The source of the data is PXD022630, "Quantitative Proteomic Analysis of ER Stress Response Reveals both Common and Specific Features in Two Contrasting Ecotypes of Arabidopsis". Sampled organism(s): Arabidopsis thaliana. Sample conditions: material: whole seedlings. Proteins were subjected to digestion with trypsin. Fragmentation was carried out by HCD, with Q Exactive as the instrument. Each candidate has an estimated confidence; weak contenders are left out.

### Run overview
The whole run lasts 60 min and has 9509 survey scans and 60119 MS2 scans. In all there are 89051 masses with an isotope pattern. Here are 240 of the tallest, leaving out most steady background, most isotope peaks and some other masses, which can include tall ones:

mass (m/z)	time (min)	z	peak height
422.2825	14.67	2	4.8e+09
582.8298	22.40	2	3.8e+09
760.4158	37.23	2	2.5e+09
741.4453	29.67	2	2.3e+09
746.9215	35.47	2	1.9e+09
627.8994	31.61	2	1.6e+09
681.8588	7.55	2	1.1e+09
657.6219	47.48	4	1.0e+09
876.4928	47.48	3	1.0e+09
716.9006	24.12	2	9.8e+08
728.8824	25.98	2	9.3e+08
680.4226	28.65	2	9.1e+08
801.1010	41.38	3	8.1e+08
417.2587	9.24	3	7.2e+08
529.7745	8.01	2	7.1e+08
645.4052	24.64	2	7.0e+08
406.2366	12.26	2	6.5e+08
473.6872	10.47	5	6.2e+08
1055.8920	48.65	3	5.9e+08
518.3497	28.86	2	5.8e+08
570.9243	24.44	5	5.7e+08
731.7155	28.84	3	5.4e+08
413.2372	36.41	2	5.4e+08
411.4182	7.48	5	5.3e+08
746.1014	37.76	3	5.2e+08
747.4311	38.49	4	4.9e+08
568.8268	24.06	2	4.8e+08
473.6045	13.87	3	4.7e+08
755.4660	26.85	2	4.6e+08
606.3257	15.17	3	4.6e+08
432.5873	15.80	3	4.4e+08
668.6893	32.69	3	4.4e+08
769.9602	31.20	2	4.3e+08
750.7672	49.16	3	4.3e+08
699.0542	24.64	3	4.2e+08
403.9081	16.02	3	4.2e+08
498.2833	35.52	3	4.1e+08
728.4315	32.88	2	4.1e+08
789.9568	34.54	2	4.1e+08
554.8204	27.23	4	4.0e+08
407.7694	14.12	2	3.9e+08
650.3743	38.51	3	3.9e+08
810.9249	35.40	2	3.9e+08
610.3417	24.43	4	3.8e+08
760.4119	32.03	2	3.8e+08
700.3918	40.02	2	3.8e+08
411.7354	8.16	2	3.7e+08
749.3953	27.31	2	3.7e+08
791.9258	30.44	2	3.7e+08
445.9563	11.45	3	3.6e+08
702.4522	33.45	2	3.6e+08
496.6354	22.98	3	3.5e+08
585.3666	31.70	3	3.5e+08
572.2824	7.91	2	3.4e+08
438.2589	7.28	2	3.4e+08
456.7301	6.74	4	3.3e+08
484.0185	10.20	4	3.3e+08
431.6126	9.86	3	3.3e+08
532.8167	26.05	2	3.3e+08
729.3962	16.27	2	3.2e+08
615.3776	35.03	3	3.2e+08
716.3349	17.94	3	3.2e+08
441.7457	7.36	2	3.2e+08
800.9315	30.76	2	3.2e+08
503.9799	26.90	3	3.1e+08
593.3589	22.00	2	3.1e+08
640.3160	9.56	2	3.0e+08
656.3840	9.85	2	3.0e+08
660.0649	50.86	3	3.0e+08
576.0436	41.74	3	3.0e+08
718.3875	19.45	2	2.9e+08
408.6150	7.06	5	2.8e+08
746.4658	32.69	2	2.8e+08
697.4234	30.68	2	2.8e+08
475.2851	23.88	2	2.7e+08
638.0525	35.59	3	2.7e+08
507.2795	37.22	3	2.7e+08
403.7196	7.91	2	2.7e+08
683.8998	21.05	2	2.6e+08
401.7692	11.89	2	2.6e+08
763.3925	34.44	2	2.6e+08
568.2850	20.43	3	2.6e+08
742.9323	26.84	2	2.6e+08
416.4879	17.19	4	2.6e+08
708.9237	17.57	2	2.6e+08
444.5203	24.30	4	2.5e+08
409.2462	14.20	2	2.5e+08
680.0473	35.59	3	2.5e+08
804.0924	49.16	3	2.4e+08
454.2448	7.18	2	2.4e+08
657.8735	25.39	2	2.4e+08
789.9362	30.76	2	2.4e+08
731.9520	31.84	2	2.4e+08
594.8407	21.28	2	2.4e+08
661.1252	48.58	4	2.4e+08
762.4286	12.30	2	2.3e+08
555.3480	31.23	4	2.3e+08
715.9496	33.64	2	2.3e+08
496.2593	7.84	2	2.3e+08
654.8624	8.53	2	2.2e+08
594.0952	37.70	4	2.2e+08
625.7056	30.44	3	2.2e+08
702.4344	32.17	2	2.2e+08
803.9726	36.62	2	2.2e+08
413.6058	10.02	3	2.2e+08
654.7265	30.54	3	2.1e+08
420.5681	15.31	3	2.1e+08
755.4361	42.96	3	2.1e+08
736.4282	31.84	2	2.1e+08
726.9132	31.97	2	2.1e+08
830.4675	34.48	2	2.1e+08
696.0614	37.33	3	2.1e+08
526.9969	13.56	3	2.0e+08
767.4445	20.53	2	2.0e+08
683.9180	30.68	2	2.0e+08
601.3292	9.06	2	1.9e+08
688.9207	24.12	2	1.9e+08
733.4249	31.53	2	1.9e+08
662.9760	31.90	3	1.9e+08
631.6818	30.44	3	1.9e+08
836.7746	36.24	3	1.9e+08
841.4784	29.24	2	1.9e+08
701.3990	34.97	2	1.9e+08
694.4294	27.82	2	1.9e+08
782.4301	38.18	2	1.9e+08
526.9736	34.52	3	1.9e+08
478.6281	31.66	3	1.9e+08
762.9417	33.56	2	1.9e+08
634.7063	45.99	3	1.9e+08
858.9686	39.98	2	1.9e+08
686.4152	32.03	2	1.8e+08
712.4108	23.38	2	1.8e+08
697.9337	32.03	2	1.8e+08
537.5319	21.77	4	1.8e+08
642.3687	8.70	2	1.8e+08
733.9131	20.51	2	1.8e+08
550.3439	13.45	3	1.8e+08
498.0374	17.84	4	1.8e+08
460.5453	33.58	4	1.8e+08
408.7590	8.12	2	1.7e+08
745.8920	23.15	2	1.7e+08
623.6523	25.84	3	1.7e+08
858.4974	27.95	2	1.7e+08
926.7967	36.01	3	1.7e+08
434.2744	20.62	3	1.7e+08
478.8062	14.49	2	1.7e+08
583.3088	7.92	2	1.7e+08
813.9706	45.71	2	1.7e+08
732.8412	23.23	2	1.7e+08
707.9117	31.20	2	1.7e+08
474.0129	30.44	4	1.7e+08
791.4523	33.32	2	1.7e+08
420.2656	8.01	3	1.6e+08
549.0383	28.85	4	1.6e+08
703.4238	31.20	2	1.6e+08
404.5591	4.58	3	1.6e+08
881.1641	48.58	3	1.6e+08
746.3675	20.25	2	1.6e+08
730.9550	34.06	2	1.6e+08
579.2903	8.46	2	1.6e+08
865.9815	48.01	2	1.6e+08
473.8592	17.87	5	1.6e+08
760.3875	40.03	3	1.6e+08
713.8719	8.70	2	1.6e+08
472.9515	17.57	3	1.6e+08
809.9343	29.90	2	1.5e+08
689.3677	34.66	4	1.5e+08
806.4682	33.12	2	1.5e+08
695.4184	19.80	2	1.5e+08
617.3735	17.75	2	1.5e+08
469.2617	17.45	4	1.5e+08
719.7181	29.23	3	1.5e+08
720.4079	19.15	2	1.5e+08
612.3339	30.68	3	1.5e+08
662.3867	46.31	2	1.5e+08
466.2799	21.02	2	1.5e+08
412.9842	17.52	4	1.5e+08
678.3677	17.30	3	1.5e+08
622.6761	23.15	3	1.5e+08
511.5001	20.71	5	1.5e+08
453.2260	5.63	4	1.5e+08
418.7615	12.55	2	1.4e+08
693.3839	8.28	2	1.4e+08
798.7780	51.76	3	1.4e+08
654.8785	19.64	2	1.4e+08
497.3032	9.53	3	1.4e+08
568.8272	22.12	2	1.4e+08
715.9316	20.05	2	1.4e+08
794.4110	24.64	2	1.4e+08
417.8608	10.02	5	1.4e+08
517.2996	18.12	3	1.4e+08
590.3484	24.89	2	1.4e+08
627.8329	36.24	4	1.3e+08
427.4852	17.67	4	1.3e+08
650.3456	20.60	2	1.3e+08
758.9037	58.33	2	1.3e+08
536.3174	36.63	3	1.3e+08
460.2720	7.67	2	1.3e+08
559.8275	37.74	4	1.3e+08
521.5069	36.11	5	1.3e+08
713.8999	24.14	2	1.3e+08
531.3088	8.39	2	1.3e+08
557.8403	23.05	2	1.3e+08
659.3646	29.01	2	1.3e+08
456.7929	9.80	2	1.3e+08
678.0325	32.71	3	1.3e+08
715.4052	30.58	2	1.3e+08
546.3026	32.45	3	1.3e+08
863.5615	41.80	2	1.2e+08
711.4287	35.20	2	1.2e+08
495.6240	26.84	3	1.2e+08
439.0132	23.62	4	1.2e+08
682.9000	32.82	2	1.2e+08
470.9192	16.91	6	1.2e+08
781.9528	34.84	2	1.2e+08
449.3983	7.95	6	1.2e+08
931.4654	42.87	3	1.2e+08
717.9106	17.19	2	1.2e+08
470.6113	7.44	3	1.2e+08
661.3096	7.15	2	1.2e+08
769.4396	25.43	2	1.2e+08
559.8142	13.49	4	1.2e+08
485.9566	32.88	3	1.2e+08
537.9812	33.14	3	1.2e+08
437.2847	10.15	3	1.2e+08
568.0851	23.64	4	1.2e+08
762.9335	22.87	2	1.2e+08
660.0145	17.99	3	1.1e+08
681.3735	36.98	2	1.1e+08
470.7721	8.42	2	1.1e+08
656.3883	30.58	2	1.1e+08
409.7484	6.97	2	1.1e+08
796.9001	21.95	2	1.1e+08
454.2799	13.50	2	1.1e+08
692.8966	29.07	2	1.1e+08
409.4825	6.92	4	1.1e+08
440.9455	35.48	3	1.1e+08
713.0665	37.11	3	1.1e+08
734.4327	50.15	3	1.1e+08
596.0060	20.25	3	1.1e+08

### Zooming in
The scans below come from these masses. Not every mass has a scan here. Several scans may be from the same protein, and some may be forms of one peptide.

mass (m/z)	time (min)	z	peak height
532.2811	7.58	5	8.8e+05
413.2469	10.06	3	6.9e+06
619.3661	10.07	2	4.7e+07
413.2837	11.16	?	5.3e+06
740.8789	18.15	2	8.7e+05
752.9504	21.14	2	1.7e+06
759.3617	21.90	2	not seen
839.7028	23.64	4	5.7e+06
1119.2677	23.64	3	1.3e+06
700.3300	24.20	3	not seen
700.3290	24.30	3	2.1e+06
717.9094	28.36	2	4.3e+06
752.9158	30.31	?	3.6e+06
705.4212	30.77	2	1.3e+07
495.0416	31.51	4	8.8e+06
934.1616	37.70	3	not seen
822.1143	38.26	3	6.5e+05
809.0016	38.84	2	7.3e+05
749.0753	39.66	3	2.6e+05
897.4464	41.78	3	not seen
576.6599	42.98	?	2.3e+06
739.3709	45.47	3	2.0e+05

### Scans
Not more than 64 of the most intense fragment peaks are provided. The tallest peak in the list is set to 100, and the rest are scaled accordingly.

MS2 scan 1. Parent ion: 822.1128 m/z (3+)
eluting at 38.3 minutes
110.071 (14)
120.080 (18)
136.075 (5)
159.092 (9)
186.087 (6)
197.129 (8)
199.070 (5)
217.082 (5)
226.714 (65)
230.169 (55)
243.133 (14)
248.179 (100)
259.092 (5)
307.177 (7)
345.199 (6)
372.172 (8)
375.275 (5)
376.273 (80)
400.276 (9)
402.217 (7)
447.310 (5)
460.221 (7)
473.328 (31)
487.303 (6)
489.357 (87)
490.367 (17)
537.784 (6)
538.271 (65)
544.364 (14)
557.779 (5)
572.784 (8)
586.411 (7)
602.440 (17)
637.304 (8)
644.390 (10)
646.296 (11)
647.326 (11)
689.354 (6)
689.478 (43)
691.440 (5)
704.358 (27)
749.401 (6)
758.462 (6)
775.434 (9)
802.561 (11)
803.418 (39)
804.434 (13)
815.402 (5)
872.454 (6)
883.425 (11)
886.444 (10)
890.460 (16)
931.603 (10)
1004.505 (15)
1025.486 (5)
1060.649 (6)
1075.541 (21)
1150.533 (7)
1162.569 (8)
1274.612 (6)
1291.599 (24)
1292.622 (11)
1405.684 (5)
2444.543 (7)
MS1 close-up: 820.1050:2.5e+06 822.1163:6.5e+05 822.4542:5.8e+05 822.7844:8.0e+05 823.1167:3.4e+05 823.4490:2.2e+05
Peaks accounted for:
186.087  int(NA)
199.070  int(SE-H2O)
217.082  int(SE)
230.169  tag ion
243.133  int(EI)
259.092  int(EE)
372.172  int(EIE)
376.273  y1+
400.276  b2+
487.303  b3+
489.357  y2+
490.367  y2+ M+1
602.440  y3+
647.326  b4+
689.478  y4+
704.358  b5+
775.434  a6+
802.561  y5+
803.418  b6+
804.434  b6+ M+1
872.454  b7-H2O+
890.460  b7+
931.603  y6+
1004.505  b8+
1060.649  y7+
1075.541  b9+
1162.569  b10+
1274.612  b11-NH3+
1291.599  b11+
1292.622  b11+ M+1
Rank 1: [TMT6plex]-AVSC[Carbamidomethyl]GVSNASEIEELSIIK[TMT6plex] [very strong]
From: Aspartokinase 1, chloroplastic (AK1, Q9LYU8)

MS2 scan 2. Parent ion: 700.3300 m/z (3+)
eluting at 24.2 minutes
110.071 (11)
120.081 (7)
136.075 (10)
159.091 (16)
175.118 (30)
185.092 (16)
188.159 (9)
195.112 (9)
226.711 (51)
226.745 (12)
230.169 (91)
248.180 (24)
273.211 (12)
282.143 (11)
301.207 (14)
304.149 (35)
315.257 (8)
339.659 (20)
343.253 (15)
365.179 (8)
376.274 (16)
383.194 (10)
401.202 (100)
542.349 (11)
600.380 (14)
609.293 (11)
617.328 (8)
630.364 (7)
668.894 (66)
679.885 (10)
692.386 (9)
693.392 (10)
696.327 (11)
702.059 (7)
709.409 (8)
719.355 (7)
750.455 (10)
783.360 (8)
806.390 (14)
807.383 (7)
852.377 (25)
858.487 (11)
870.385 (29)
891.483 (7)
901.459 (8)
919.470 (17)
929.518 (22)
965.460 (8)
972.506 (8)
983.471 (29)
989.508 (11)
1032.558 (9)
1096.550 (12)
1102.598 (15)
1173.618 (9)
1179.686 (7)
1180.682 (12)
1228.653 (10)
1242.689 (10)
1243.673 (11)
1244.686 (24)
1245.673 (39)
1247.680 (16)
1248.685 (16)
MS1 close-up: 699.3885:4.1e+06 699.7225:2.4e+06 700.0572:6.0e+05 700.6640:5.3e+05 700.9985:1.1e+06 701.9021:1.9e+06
Peaks accounted for:
230.169  tag ion
282.143  int(PPS)
304.149  y3+
383.194  y4-H2O+
401.202  y4+
609.293  b3+
696.327  b4+
719.355  b5-CH4SO+
783.360  b5+
806.390  b6-CH4SO+
807.383  b6-CH4SO+ M+1
852.377  b6-H2O+
870.385  b6+
919.470  b7-CH4SO+
965.460  b7-H2O+
983.471  b7+
1032.558  b8-CH4SO+
1096.550  b8+
Rank 1: [TMT6plex]-M[Oxidation]MTSSSLLNSN[Deamidated]GSAAPPST [moderate]; or [TMT6plex]-M[Oxidation]MTSSSLLN[Deamidated]SNGSAAPPST [very weak]
From: Probable calcium-binding protein CML27 (CML27, Q9LE22)

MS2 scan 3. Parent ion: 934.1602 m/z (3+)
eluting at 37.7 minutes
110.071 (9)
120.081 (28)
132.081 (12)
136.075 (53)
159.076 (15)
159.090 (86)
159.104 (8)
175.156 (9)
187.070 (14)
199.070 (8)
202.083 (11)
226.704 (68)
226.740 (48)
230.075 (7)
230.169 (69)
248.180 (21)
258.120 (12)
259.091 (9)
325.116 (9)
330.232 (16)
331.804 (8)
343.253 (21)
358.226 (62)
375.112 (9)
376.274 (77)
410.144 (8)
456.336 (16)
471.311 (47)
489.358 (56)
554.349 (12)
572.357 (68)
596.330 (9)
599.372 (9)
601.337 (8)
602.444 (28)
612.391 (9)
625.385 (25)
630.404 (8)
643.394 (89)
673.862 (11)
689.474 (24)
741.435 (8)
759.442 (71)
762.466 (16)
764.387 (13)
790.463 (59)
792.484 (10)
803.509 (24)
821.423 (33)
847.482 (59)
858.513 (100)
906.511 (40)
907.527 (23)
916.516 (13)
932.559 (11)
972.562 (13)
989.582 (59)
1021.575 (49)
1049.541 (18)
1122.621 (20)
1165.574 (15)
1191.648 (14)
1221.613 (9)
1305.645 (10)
Peaks accounted for:
136.075  immonium Y
230.169  tag ion
343.253  b1+
376.274  y1+
456.336  b2+
489.358  y2+
602.444  y3+
612.391  b4-H2O+
630.404  b4+
689.474  y4+
741.435  b5-H2O+
759.442  b5+
803.509  y5+
858.513  b6+
932.559  y6+
972.562  y7-NH3+
989.582  y7+
1021.575  b7+
1122.621  b8+
1191.648  b9-H2O+
Rank 1: [TMT6plex]-IISSEVYTSSGEESLGENSLLK[TMT6plex] [very strong]
From: GYF domain-containing protein (At1g24300, F4I983)

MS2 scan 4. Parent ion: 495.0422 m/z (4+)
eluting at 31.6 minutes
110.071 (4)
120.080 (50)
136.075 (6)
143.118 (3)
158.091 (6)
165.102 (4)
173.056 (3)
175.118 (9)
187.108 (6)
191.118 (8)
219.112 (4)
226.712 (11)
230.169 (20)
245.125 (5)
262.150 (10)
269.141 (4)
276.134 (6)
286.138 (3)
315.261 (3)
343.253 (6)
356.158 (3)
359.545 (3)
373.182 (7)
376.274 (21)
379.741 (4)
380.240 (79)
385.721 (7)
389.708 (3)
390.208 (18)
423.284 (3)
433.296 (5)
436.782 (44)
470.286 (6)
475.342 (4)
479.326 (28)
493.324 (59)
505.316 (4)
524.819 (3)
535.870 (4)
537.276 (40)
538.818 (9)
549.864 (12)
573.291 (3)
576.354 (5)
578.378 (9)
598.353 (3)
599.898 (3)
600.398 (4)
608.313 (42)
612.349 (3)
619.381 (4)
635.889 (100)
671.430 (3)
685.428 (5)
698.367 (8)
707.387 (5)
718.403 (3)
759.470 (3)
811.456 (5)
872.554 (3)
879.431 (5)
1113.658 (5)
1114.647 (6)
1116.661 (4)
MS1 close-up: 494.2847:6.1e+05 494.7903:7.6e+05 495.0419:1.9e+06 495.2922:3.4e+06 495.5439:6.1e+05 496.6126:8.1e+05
Peaks accounted for:
120.080  immonium F
158.091  y1-NH3+
173.056  int(GD)
175.118  y1+
191.118  int(AF-CO)
219.112  int(AF)
230.169  tag ion
245.125  y2-NH3+
262.150  y2+
269.141  y4++
276.134  int(FQ)
286.138  int(GDL)
373.182  y3-NH3+
380.240  b3++
390.208  y3+
436.782  b4++
493.324  b5++
537.276  y4+
549.864  b6++
578.378  b7++
608.313  y5+
635.889  b8++
685.428  b9++
707.387  y6+
759.470  b3+
872.554  b4+
879.431  y8+
Rank 1: [TMT6plex]-K[TMT6plex]GDLLLGDVAFQSR [very strong]
From: Mitochondrial outer membrane protein porin 1 (VDAC1, Q9SRH5)

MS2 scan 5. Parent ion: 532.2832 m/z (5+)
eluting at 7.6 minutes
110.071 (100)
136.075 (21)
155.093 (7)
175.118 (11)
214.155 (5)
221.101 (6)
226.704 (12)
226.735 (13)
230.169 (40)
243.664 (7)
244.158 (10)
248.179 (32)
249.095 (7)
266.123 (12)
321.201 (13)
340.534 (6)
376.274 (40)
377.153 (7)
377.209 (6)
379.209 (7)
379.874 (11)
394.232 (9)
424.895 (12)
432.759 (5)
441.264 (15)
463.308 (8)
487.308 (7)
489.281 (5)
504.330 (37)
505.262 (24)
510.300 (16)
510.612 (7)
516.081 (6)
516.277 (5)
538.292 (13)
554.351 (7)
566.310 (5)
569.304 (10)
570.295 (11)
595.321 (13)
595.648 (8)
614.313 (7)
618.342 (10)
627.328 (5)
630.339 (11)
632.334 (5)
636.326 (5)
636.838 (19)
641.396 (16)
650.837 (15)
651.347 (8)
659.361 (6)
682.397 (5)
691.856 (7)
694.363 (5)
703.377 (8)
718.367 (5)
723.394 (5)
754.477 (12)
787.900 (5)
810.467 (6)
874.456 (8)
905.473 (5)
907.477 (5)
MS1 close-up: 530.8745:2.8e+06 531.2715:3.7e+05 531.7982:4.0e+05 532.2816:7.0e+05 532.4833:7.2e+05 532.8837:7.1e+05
Peaks accounted for:
110.071  immonium H
230.169  tag ion
244.158  y2-NH3++
266.123  int(QH)
321.201  y3++
340.534  y6+++
376.274  y1+
377.209  b1+
379.209  int(HQL)
441.264  b2-CH4SO+
487.308  y2-NH3+
504.330  y2+
505.262  b2+
510.300  y6++
554.351  b3-CH4SO+
566.310  y7-NH3++
570.295  b7++
595.321  y12+++
595.648  y12+++ M+1
618.342  b3+
630.339  y8-NH3++
641.396  y3+
694.363  y9-H2O++
703.377  y9++
718.367  y15+++
754.477  y4+
810.467  b5-CH4SO+
874.456  b5+
Rank 1: [TMT6plex]-M[Oxidation]QLQQHQLEQEHQLHQK[TMT6plex] [very strong]
From: GYF domain-containing protein (At1g24300, F4I983)

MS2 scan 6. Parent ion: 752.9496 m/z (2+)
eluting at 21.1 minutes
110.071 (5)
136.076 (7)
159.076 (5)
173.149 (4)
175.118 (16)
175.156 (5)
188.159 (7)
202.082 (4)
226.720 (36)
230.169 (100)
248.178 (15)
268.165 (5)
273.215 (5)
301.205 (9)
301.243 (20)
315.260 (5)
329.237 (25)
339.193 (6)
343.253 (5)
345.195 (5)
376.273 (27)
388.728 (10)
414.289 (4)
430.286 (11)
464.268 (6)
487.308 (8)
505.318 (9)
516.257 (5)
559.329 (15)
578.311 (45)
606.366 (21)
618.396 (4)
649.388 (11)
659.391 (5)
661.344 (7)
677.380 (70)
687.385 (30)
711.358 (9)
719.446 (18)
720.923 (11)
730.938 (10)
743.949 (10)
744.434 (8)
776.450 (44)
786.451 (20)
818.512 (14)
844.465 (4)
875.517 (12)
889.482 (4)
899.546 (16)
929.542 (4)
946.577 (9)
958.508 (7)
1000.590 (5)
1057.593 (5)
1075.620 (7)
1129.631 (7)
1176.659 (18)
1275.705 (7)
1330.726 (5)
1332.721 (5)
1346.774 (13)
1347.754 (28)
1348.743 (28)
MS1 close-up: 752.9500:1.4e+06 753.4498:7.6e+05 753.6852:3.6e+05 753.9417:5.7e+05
Peaks accounted for:
230.169  tag ion
301.243  a1+
329.237  b1+
376.273  y1+
430.286  b2+
487.308  y2-H2O+
505.318  y2+
559.329  b3+
606.366  y3+
659.391  a4+
687.385  b4+
719.446  y4+
743.949  precursor-H2O++
744.434  precursor-NH3++
786.451  b5+
818.512  y5+
899.546  b6+
929.542  y6-NH3+
946.577  y6+
1000.590  b7+
1057.593  y7-H2O+
1075.620  y7+
1129.631  b8+
1176.659  y8+
Rank 1: [TMT6plex]-VTEQVLTEK[TMT6plex] [very strong]
From: NAB domain-containing protein (At1g64330, A0A5S9WRX0)

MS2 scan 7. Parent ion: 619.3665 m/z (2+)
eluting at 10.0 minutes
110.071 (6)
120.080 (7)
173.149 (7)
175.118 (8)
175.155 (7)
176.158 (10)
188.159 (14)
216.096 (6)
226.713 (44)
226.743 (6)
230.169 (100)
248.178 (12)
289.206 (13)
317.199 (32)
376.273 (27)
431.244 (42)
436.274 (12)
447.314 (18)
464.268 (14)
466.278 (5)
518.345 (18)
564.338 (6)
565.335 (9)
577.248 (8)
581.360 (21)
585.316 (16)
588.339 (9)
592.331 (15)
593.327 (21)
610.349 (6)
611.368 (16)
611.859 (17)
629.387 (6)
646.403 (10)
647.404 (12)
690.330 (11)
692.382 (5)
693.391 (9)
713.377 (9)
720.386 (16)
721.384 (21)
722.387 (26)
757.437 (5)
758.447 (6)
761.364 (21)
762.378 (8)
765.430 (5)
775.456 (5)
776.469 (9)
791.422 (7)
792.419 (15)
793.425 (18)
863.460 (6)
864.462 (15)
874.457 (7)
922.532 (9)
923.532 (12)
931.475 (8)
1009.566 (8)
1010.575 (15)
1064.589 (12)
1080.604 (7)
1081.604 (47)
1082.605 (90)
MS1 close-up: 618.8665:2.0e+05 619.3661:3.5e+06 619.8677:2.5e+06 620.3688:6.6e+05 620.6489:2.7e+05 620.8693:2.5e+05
Peaks accounted for:
120.080  immonium F
230.169  tag ion
289.206  a1+
317.199  b1+
376.273  y1+
436.274  a2+
447.314  y2+
464.268  b2+
518.345  y3+
564.338  a3+
592.331  b3+
610.349  precursor-H2O++
629.387  y4-NH3+
646.403  y4+
692.382  a4+
720.386  b4+
757.437  y5-NH3+
791.422  b5+
Rank 1: [TMT6plex]-SFQQAAK[TMT6plex] [very strong]
From: Sec-independent protein translocase protein TATA, chloroplastic (TATA, Q9LKU2)

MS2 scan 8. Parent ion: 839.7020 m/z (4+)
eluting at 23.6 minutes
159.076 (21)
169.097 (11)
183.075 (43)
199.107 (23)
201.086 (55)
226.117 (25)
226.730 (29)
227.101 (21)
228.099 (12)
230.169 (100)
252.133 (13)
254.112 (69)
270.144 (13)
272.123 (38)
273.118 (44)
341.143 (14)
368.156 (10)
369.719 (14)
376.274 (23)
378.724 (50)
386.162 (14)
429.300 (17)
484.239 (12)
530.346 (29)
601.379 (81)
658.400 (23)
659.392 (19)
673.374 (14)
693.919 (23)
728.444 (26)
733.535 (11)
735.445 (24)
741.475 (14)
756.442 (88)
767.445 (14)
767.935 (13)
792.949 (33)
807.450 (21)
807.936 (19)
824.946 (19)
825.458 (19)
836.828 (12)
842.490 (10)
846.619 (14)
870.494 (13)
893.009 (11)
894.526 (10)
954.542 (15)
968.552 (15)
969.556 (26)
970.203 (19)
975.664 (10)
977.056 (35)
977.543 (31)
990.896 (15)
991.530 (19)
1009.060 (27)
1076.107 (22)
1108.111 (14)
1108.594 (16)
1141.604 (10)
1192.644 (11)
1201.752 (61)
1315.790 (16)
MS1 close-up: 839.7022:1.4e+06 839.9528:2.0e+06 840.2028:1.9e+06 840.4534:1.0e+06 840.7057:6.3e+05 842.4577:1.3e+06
Peaks accounted for:
183.075  b2-H2O+
201.086  b2+
230.169  tag ion
252.133  int(TPA-H2O)
254.112  b3-H2O+
270.144  int(TPA)
272.123  b3+
273.118  int(SAN)
341.143  int(NPE)
368.156  b4-H2O+
376.274  y1+
386.162  b4+
484.239  int(PATVD)
530.346  int(TAK[TMT6plex])
601.379  y6++
658.400  y7++
659.392  int(ETAK[TMT6plex])
693.919  y8++
733.535  y2+
735.445  y9-CH4SO++
756.442  int(PETAK[TMT6plex])
767.445  y9++
767.935  y9++ M+1
792.949  y10-CH4SO++
824.946  y10++
825.458  y10++ M+1
846.619  y3+
975.664  y4+
977.056  y14-CH4SO++
977.543  y14-CH4SO++ M+1
990.896  y21+++
1009.060  y14++
1076.107  y16-CH4SO++
1108.111  y16++
1141.604  b9+
1201.752  y6+
1315.790  y7+
Rank 1: [Acetyl]-ASANPETAK[TMT6plex]PTPATVDM[Oxidation]ANPEELK[TMT6plex]K[TMT6plex] [very strong]
From: Probable calcium-binding protein CML27 (CML27, Q9LE22)

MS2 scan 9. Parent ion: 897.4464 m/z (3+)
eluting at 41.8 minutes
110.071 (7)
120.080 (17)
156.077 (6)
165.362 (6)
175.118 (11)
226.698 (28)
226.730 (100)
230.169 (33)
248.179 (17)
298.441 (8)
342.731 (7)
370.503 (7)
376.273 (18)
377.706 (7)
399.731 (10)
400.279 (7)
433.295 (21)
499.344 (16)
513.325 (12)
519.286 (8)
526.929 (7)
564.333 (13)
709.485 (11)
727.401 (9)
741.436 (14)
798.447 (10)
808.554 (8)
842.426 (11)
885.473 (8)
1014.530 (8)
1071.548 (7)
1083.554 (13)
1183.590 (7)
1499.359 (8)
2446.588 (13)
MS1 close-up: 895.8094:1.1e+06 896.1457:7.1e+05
Peaks accounted for:
120.080  immonium F
230.169  tag ion
376.273  y1+
433.295  y2+
513.325  b3+
564.333  y3+
727.401  y4+
741.436  b5+
798.447  b6+
842.426  y5+
885.473  b7+
1014.530  b8+
1083.554  b9-H2O+
Rank 1: [TMT6plex]-SPVLDGSESVVGSFEQDYMGK[TMT6plex] via the M+1 peak [strong]; or [TMT6plex]-SPVLDGSESVVGSFEQ[Deamidated]DYMGK[TMT6plex] [very weak]
Either deamidation, or the instrument picked a heavier isotope.
From: GYF domain-containing protein (At1g24300, F4I983)

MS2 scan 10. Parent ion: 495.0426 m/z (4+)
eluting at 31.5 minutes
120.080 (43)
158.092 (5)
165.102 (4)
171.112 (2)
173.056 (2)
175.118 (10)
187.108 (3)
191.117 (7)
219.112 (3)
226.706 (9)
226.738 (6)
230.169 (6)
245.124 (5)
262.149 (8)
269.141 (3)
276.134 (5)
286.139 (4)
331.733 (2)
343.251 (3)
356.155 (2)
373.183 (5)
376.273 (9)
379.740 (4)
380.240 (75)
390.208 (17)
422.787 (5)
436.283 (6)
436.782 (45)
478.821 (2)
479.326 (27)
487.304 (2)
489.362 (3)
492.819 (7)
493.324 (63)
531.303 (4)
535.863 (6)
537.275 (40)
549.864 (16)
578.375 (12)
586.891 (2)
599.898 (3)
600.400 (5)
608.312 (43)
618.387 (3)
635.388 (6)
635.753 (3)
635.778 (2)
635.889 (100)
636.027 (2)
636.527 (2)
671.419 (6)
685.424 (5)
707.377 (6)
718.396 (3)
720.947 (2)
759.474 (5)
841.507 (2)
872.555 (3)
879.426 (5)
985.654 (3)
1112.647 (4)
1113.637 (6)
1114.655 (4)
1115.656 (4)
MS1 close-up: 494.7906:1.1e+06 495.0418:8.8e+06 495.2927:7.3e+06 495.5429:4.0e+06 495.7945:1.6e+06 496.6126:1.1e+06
Same precursor as scan 4 and at about the same time. The peaks in common include scan 4's y1+, y2+, y3+, y4+, y4++, y5+, y6+ and y8+.
Peaks accounted for:
120.080  immonium F
158.092  y1-NH3+
171.112  int(LG)
173.056  int(GD)
175.118  y1+
191.117  int(AF-CO)
219.112  int(AF)
230.169  tag ion
245.124  y2-NH3+
262.149  y2+
269.141  y4++
276.134  int(FQ)
286.139  int(GDL)
373.183  y3-NH3+
380.240  b3++
390.208  y3+
436.782  b4++
493.324  b5++
537.275  y4+
549.864  b6++
578.375  b7++
608.312  y5+
635.889  b8++
685.424  b9++
707.377  y6+
720.947  b10++
759.474  b3+
872.555  b4+
879.426  y8+
Rank 1: [TMT6plex]-K[TMT6plex]GDLLLGDVAFQSR [very strong]
From: Mitochondrial outer membrane protein porin 1 (VDAC1, Q9SRH5)

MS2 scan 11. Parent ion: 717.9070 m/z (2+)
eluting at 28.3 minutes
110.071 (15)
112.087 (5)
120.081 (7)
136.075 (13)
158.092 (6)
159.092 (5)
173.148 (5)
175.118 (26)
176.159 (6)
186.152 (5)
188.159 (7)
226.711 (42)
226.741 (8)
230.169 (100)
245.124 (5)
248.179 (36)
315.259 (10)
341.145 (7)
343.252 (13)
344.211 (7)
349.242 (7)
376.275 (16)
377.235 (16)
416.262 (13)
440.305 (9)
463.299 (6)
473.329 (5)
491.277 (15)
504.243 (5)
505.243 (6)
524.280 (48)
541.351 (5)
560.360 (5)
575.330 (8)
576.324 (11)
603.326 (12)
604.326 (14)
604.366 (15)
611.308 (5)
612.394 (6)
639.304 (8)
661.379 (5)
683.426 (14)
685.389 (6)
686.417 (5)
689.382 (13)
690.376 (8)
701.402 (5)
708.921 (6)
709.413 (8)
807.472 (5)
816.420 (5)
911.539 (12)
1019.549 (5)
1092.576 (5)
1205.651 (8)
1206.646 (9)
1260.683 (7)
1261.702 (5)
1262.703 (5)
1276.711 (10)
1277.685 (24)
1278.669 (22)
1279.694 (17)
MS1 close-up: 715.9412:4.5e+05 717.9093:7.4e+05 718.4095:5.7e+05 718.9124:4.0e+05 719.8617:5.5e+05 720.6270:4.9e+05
Peaks accounted for:
112.087  immonium R-NH3
136.075  immonium Y
158.092  y1-NH3+
175.118  y1+
230.169  tag ion
315.259  a1+
343.252  b1+
416.262  y3+
611.308  y5-NH3+
708.921  precursor-H2O++
709.413  precursor-NH3++
807.472  b5+
816.420  y7+
1019.549  b7+
1092.576  y9+
1260.683  b9+
1261.702  b9+ M+1
1262.703  b9+ M+2
Rank 1: [TMT6plex]-LYLSTPDQLR [very strong]
From: glucose-6-phosphate 1-epimerase (At4g25900, Q9SVZ5)

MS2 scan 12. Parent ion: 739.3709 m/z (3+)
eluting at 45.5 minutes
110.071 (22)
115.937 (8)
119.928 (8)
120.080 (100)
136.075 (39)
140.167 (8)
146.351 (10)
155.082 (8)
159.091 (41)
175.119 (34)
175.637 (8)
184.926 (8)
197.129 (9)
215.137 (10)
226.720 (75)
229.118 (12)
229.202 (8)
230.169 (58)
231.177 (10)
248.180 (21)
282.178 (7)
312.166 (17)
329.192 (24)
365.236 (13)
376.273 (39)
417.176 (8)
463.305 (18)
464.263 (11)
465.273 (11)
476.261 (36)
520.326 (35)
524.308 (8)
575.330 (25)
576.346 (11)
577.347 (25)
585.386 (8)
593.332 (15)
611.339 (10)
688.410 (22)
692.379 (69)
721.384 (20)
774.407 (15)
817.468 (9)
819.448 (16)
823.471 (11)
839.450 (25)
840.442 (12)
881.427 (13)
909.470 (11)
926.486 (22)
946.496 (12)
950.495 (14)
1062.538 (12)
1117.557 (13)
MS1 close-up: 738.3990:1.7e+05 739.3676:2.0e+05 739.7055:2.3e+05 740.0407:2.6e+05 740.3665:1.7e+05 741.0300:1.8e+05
Peaks accounted for:
120.080  immonium F
175.119  y1+
230.169  tag ion
312.166  y3-NH3+
329.192  y3+
464.263  b2+
476.261  y4+
575.330  y5+
577.347  b3+
688.410  y6+
692.379  b4+
817.468  y7+
839.450  b5+
840.442  b5+ M+1
926.486  b6+
946.496  y8+
Rank 1: [TMT6plex]-SFLDFSTQDEEIVFPGR [very strong]
From: GYF domain-containing protein (At1g24300, F4I983)

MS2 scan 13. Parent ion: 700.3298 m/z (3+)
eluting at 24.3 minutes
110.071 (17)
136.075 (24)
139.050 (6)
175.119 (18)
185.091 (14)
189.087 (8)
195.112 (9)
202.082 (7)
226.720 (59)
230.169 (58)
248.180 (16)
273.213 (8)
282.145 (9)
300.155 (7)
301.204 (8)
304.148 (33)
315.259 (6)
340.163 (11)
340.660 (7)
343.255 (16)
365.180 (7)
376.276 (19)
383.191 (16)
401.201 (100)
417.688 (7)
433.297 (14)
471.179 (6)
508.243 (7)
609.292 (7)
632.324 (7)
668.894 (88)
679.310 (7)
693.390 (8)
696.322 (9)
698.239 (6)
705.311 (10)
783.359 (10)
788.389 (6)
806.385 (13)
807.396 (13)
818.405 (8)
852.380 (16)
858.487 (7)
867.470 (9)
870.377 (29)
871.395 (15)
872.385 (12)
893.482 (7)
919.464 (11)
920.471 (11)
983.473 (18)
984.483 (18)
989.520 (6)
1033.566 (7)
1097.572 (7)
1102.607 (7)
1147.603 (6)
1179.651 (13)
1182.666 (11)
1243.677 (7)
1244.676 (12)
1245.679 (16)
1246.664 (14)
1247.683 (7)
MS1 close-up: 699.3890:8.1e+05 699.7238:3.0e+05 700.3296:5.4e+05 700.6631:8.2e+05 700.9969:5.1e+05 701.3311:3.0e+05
Peaks accounted for:
189.087  y2-H2O+
230.169  tag ion
282.145  int(PPS)
304.148  y3+
383.191  y4-H2O+
401.201  y4+
508.243  b2+
609.292  b3+
632.324  b4-CH4SO+
696.322  b4+
783.359  b5+
806.385  b6-CH4SO+
852.380  b6-H2O+
870.377  b6+
871.395  b6+ M+1
872.385  b6+ M+2
919.464  b7-CH4SO+
920.471  b7-CH4SO+ M+1
983.473  b7+
984.483  b7+ M+1
Rank 1: [TMT6plex]-M[Oxidation]MTSSSLLNSN[Deamidated]GSAAPPST [moderate]; or [TMT6plex]-M[Oxidation]MTSSSLLN[Deamidated]SNGSAAPPST [very weak]
From: Probable calcium-binding protein CML27 (CML27, Q9LE22)

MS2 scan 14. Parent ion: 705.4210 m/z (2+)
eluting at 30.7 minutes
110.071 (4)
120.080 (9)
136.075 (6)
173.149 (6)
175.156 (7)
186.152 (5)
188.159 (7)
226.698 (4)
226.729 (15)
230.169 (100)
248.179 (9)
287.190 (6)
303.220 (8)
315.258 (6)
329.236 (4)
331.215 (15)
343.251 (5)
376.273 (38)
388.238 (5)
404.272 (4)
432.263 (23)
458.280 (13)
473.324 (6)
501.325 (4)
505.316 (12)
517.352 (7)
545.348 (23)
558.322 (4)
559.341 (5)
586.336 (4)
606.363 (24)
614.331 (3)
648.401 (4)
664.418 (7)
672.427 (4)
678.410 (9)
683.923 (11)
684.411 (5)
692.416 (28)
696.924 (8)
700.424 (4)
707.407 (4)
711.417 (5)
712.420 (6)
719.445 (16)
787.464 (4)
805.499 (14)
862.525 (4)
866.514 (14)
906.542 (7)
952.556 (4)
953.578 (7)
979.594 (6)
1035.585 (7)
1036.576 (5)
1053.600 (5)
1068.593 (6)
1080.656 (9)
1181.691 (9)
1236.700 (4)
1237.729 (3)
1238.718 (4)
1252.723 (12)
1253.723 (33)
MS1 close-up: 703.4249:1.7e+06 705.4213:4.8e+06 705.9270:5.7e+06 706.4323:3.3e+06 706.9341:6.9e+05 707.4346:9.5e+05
Peaks accounted for:
120.080  immonium F
230.169  tag ion
315.258  a1+
343.251  b1+
376.273  y1+
432.263  y6-H2O++
458.280  b2+
501.325  a3+
586.336  b4+
711.417  y4+
952.556  y7+
Rank 1: [TMT6plex]-IN[Deamidated]AGLSFTK[TMT6plex] [very strong]
From: Mitochondrial outer membrane protein porin 1 (VDAC1, Q9SRH5)

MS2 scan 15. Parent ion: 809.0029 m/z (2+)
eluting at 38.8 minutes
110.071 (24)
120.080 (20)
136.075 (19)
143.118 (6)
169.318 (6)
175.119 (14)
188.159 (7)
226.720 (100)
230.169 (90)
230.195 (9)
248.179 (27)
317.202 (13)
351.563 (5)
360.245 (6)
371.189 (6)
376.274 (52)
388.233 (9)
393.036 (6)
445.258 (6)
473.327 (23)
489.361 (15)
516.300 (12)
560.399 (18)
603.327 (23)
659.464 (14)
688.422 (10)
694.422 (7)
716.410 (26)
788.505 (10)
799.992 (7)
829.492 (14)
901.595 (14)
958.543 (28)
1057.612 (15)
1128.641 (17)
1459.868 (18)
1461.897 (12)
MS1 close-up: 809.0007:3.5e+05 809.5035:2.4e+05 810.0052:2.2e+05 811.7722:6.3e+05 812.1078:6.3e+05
Peaks accounted for:
230.169  tag ion
317.202  b1+
360.245  a2+
376.274  y1+
388.233  b2+
445.258  b3+
489.361  y2+
516.300  b4+
560.399  y3+
603.327  b5+
659.464  y4+
688.422  a6+
716.410  b6+
788.505  y5+
799.992  precursor-H2O++
829.492  b7+
901.595  y6+
958.543  b8+
1057.612  b9+
1128.641  b10+
Rank 1: [TMT6plex]-SAGASILEVALK[TMT6plex] [very strong]
From: non-specific serine/threonine protein kinase (AT9943_LOCUS10940, A0A7G2EPX0)

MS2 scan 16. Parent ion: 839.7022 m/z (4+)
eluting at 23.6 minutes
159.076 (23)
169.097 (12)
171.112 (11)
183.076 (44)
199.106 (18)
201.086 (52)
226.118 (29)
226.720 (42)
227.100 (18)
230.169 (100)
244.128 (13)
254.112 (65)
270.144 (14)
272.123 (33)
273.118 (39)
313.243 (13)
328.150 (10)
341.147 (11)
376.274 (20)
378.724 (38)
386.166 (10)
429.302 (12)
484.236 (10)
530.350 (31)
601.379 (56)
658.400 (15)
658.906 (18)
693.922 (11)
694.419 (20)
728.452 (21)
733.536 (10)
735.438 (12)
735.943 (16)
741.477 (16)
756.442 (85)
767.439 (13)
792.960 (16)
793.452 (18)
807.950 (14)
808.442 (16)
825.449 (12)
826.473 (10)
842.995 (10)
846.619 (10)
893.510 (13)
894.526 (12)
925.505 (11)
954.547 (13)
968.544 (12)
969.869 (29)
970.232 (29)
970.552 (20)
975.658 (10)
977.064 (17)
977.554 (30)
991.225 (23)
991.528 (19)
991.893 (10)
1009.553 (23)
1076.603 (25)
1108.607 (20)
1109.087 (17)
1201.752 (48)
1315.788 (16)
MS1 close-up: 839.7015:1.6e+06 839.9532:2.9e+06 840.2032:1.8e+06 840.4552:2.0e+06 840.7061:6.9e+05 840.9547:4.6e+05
The same precursor as scan 8 and at about the same time. The peaks in common include that scan's y3+, y4+, y6+, y6++, y7+, y7++, y8++ and y9++.
Peaks accounted for:
183.076  b2-H2O+
201.086  b2+
230.169  tag ion
244.128  a3+
254.112  b3-H2O+
270.144  int(TPA)
272.123  b3+
273.118  int(SAN)
328.150  int(PET)
341.147  int(NPE)
376.274  y1+
386.166  b4+
484.236  int(PATVD)
530.350  int(TAK[TMT6plex])
601.379  y6++
658.400  y7++
658.906  y7++ M+1
693.922  y8++
733.536  y2+
735.438  y9-CH4SO++
735.943  y9-CH4SO++ M+1
756.442  int(PETAK[TMT6plex])
767.439  y9++
846.619  y3+
975.658  y4+
1201.752  y6+
1315.788  y7+
Rank 1: [Acetyl]-ASANPETAK[TMT6plex]PTPATVDM[Oxidation]ANPEELK[TMT6plex]K[TMT6plex] [strong]
From: Probable calcium-binding protein CML27 (CML27, Q9LE22)

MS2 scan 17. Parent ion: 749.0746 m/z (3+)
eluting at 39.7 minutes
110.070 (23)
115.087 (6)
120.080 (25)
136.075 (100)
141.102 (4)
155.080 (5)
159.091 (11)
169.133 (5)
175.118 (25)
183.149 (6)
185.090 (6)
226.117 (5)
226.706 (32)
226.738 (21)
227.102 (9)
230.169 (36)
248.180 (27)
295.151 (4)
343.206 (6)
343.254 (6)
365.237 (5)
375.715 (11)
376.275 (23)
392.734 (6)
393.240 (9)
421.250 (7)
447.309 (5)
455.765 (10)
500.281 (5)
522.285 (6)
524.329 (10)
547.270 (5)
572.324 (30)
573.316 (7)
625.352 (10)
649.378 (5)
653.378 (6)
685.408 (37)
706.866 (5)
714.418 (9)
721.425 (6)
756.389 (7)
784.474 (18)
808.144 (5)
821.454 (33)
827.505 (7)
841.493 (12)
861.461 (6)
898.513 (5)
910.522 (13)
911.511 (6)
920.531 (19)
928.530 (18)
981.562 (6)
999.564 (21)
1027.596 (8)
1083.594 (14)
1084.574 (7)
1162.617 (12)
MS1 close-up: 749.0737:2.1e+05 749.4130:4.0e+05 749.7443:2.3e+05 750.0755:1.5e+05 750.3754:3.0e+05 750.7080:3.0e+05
Peaks accounted for:
110.070  immonium H
136.075  immonium Y
175.118  y1+
227.102  int(PE)
230.169  tag ion
295.151  y2-NH3+
343.254  b1+
375.715  y6++
524.329  y4+
572.324  b3+
653.378  y5+
685.408  b4+
784.474  b5+
821.454  y7+
841.493  b6+
910.522  b7-H2O+
911.511  b7-NH3+
920.531  y8+
928.530  b7+
981.562  b8-H2O+
999.564  b8+
1083.594  y9+
1162.617  b9+
Rank 1: [TMT6plex]-LNDIVGSAYYVAPEVLHR [very strong]
From: CDPK-related kinase 1 (CRK1, O80673) (or a close relative)

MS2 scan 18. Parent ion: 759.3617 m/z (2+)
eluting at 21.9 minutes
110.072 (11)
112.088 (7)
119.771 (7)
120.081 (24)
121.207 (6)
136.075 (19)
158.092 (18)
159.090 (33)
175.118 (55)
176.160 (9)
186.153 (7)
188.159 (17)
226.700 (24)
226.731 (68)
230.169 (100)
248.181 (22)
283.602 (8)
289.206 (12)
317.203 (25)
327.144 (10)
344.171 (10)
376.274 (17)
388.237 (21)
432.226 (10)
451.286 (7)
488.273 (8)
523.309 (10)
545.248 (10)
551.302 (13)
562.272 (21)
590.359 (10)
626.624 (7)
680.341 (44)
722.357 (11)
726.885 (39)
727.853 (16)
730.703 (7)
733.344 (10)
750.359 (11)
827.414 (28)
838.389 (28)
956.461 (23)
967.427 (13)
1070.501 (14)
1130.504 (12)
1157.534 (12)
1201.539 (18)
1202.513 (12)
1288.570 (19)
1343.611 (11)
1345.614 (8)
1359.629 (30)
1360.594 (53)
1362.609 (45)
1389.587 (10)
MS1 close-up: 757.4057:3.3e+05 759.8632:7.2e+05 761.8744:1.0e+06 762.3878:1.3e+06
Peaks accounted for:
112.088  immonium R-NH3
120.081  immonium F
136.075  immonium Y
158.092  y1-NH3+
159.090  immonium W
175.118  y1+
230.169  tag ion
289.206  a1+
317.203  b1+
344.171  y2-NH3+
388.237  b2+
523.309  a3+
545.248  y4-NH3+
551.302  b3+
562.272  y4+
680.341  b4+
750.359  precursor-H2O++
827.414  b5+
838.389  y6+
956.461  b6+
967.427  y7+
1070.501  b7+
1130.504  y8+
1157.534  b8+
1201.539  y9+
1343.611  b9+
Rank 1: [TMT6plex]-SAYEFENSWR [very strong]
From: TPR5 (At1g56440, A0A178WG02)

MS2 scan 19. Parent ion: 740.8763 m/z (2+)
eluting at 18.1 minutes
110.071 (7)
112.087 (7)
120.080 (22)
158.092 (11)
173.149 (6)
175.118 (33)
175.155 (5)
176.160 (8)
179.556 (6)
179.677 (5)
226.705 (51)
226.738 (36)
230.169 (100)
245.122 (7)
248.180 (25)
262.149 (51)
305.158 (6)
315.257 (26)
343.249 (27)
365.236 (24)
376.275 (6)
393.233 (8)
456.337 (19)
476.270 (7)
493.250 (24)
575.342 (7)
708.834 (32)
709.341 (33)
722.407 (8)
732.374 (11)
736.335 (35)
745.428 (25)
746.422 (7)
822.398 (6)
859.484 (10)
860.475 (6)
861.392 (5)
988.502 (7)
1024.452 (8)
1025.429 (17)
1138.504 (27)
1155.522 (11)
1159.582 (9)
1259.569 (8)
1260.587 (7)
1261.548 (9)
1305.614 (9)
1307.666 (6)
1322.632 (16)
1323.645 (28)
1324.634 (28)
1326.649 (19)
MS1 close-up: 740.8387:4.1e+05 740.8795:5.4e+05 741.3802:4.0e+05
Peaks accounted for:
112.087  immonium R-NH3
120.080  immonium F
158.092  y1-NH3+
175.118  y1+
230.169  tag ion
305.158  y2-NH3+
315.257  a1+
343.249  b1+
456.337  b2+
493.250  y4+
732.374  precursor-NH3++
736.335  y6+
745.428  b5+
746.422  b5+ M+1
859.484  b6+
860.475  b6+ M+1
988.502  b7+
1025.429  y9+
1138.504  y10+
1159.582  b9+
Rank 1: [TMT6plex]-ILSSDNEGNFR [strong]
From: RNA demethylase ALKBH10B (ALKBH10B, Q9ZT92)

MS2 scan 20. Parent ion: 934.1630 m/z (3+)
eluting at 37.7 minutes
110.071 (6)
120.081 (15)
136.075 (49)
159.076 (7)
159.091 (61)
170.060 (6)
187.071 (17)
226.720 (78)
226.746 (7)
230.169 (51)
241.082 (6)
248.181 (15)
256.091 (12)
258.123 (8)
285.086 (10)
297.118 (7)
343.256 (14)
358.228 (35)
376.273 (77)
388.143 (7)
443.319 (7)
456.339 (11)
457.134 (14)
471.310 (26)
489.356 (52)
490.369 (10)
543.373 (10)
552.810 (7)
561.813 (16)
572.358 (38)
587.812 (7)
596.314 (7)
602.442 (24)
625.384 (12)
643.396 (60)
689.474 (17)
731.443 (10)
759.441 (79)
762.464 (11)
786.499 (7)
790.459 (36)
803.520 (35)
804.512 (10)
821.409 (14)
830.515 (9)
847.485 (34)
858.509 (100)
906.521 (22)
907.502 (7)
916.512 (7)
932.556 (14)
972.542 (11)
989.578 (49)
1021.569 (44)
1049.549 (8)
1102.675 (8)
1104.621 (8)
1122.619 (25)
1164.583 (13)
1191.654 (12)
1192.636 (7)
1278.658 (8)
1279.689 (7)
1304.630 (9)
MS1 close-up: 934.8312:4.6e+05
The same precursor as scan 3 and at about the same time. The peaks in common include scan 3's b8+, y1+, y2+, y3+, y4+, y5+, y6+ and y7+.
Peaks accounted for:
136.075  immonium Y
159.076  int(GE-CO)
187.071  int(GE)
230.169  tag ion
343.256  b1+
376.273  y1+
388.143  int(GENS)
456.339  b2+
489.356  y2+
543.373  b3+
602.442  y3+
689.474  y4+
731.443  a5+
759.441  b5+
786.499  y5-NH3+
803.520  y5+
804.512  y5+ M+1
830.515  a6+
858.509  b6+
932.556  y6+
972.542  y7-NH3+
989.578  y7+
1021.569  b7+
1102.675  y8+
1104.621  b8-H2O+
1122.619  b8+
1191.654  b9-H2O+
1278.658  b10-H2O+
Rank 1: [TMT6plex]-IISSEVYTSSGEESLGENSLLK[TMT6plex] [very strong]
From: GYF domain-containing protein (At1g24300, F4I983)

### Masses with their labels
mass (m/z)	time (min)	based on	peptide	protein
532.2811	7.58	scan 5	[TMT6plex]-M[Oxidation]QLQQHQLEQEHQLHQK[TMT6plex]	GYF domain-containing protein (F4I983)
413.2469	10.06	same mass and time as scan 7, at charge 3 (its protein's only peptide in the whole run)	[TMT6plex]-SFQQAAK[TMT6plex]	TATA (rests on one peptide)
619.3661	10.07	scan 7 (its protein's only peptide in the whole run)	[TMT6plex]-SFQQAAK[TMT6plex]	TATA (rests on one peptide)
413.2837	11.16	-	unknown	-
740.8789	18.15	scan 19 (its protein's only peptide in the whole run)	[TMT6plex]-ILSSDNEGNFR	ALKBH10B (rests on one peptide)
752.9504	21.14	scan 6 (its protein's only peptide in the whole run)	[TMT6plex]-VTEQVLTEK[TMT6plex]	NAB domain-containing protein (A0A5S9WRX0) (rests on one peptide)
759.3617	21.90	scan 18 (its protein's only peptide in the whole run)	[TMT6plex]-SAYEFENSWR	TPR5 (A0A178WG02) (rests on one peptide)
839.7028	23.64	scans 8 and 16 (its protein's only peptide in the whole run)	[Acetyl]-ASANPETAK[TMT6plex]PTPATVDM[Oxidation]ANPEELK[TMT6plex]K[TMT6plex]	CML27 (rests on one peptide)
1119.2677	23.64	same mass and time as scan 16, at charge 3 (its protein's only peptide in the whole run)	[Acetyl]-ASANPETAK[TMT6plex]PTPATVDM[Oxidation]ANPEELK[TMT6plex]K[TMT6plex]	CML27 (rests on one peptide)
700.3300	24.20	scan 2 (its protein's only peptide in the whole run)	[TMT6plex]-M[Oxidation]MTSSSLLNSN[Deamidated]GSAAPPST (uncertain)	CML27 (rests on one peptide)
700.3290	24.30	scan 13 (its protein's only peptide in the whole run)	[TMT6plex]-M[Oxidation]MTSSSLLNSN[Deamidated]GSAAPPST (uncertain)	CML27 (rests on one peptide)
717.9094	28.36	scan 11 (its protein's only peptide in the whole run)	[TMT6plex]-LYLSTPDQLR	glucose-6-phosphate 1-epimerase (Q9SVZ5) (rests on one peptide)
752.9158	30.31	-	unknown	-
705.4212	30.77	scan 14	[TMT6plex]-IN[Deamidated]AGLSFTK[TMT6plex]	VDAC1
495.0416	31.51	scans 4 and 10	[TMT6plex]-K[TMT6plex]GDLLLGDVAFQSR	VDAC1
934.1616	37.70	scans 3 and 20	[TMT6plex]-IISSEVYTSSGEESLGENSLLK[TMT6plex]	GYF domain-containing protein (F4I983)
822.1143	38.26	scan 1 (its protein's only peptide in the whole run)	[TMT6plex]-AVSC[Carbamidomethyl]GVSNASEIEELSIIK[TMT6plex]	AK1 (rests on one peptide)
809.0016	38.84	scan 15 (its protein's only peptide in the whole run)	[TMT6plex]-SAGASILEVALK[TMT6plex]	non-specific serine/threonine protein kinase (A0A7G2EPX0) (rests on one peptide)
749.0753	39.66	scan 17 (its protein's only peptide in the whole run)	[TMT6plex]-LNDIVGSAYYVAPEVLHR	CRK1 (or a close relative) (rests on one peptide)
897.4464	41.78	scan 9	[TMT6plex]-SPVLDGSESVVGSFEQDYMGK[TMT6plex] via the M+1 peak	GYF domain-containing protein (F4I983)
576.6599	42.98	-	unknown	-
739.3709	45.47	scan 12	[TMT6plex]-SFLDFSTQDEEIVFPGR	GYF domain-containing protein (F4I983)

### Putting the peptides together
- Scans 2, 8, 13 and 16: 2 peptides of Probable calcium-binding protein CML27 (CML27, Q9LE22). These scans cover residues 2-26 and 152-170 of its 170 residues.
- Scans 3, 5, 9, 12 and 20: 4 peptides of GYF domain-containing protein (At1g24300, F4I983). These scans cover residues 334-355, 437-457, 614-630 and 819-835 of its 1495 residues.
- Scans 4, 10 and 14: 2 peptides of Mitochondrial outer membrane protein porin 1 (VDAC1, Q9SRH5). These scans cover residues 48-61 and 158-166 of its 276 residues.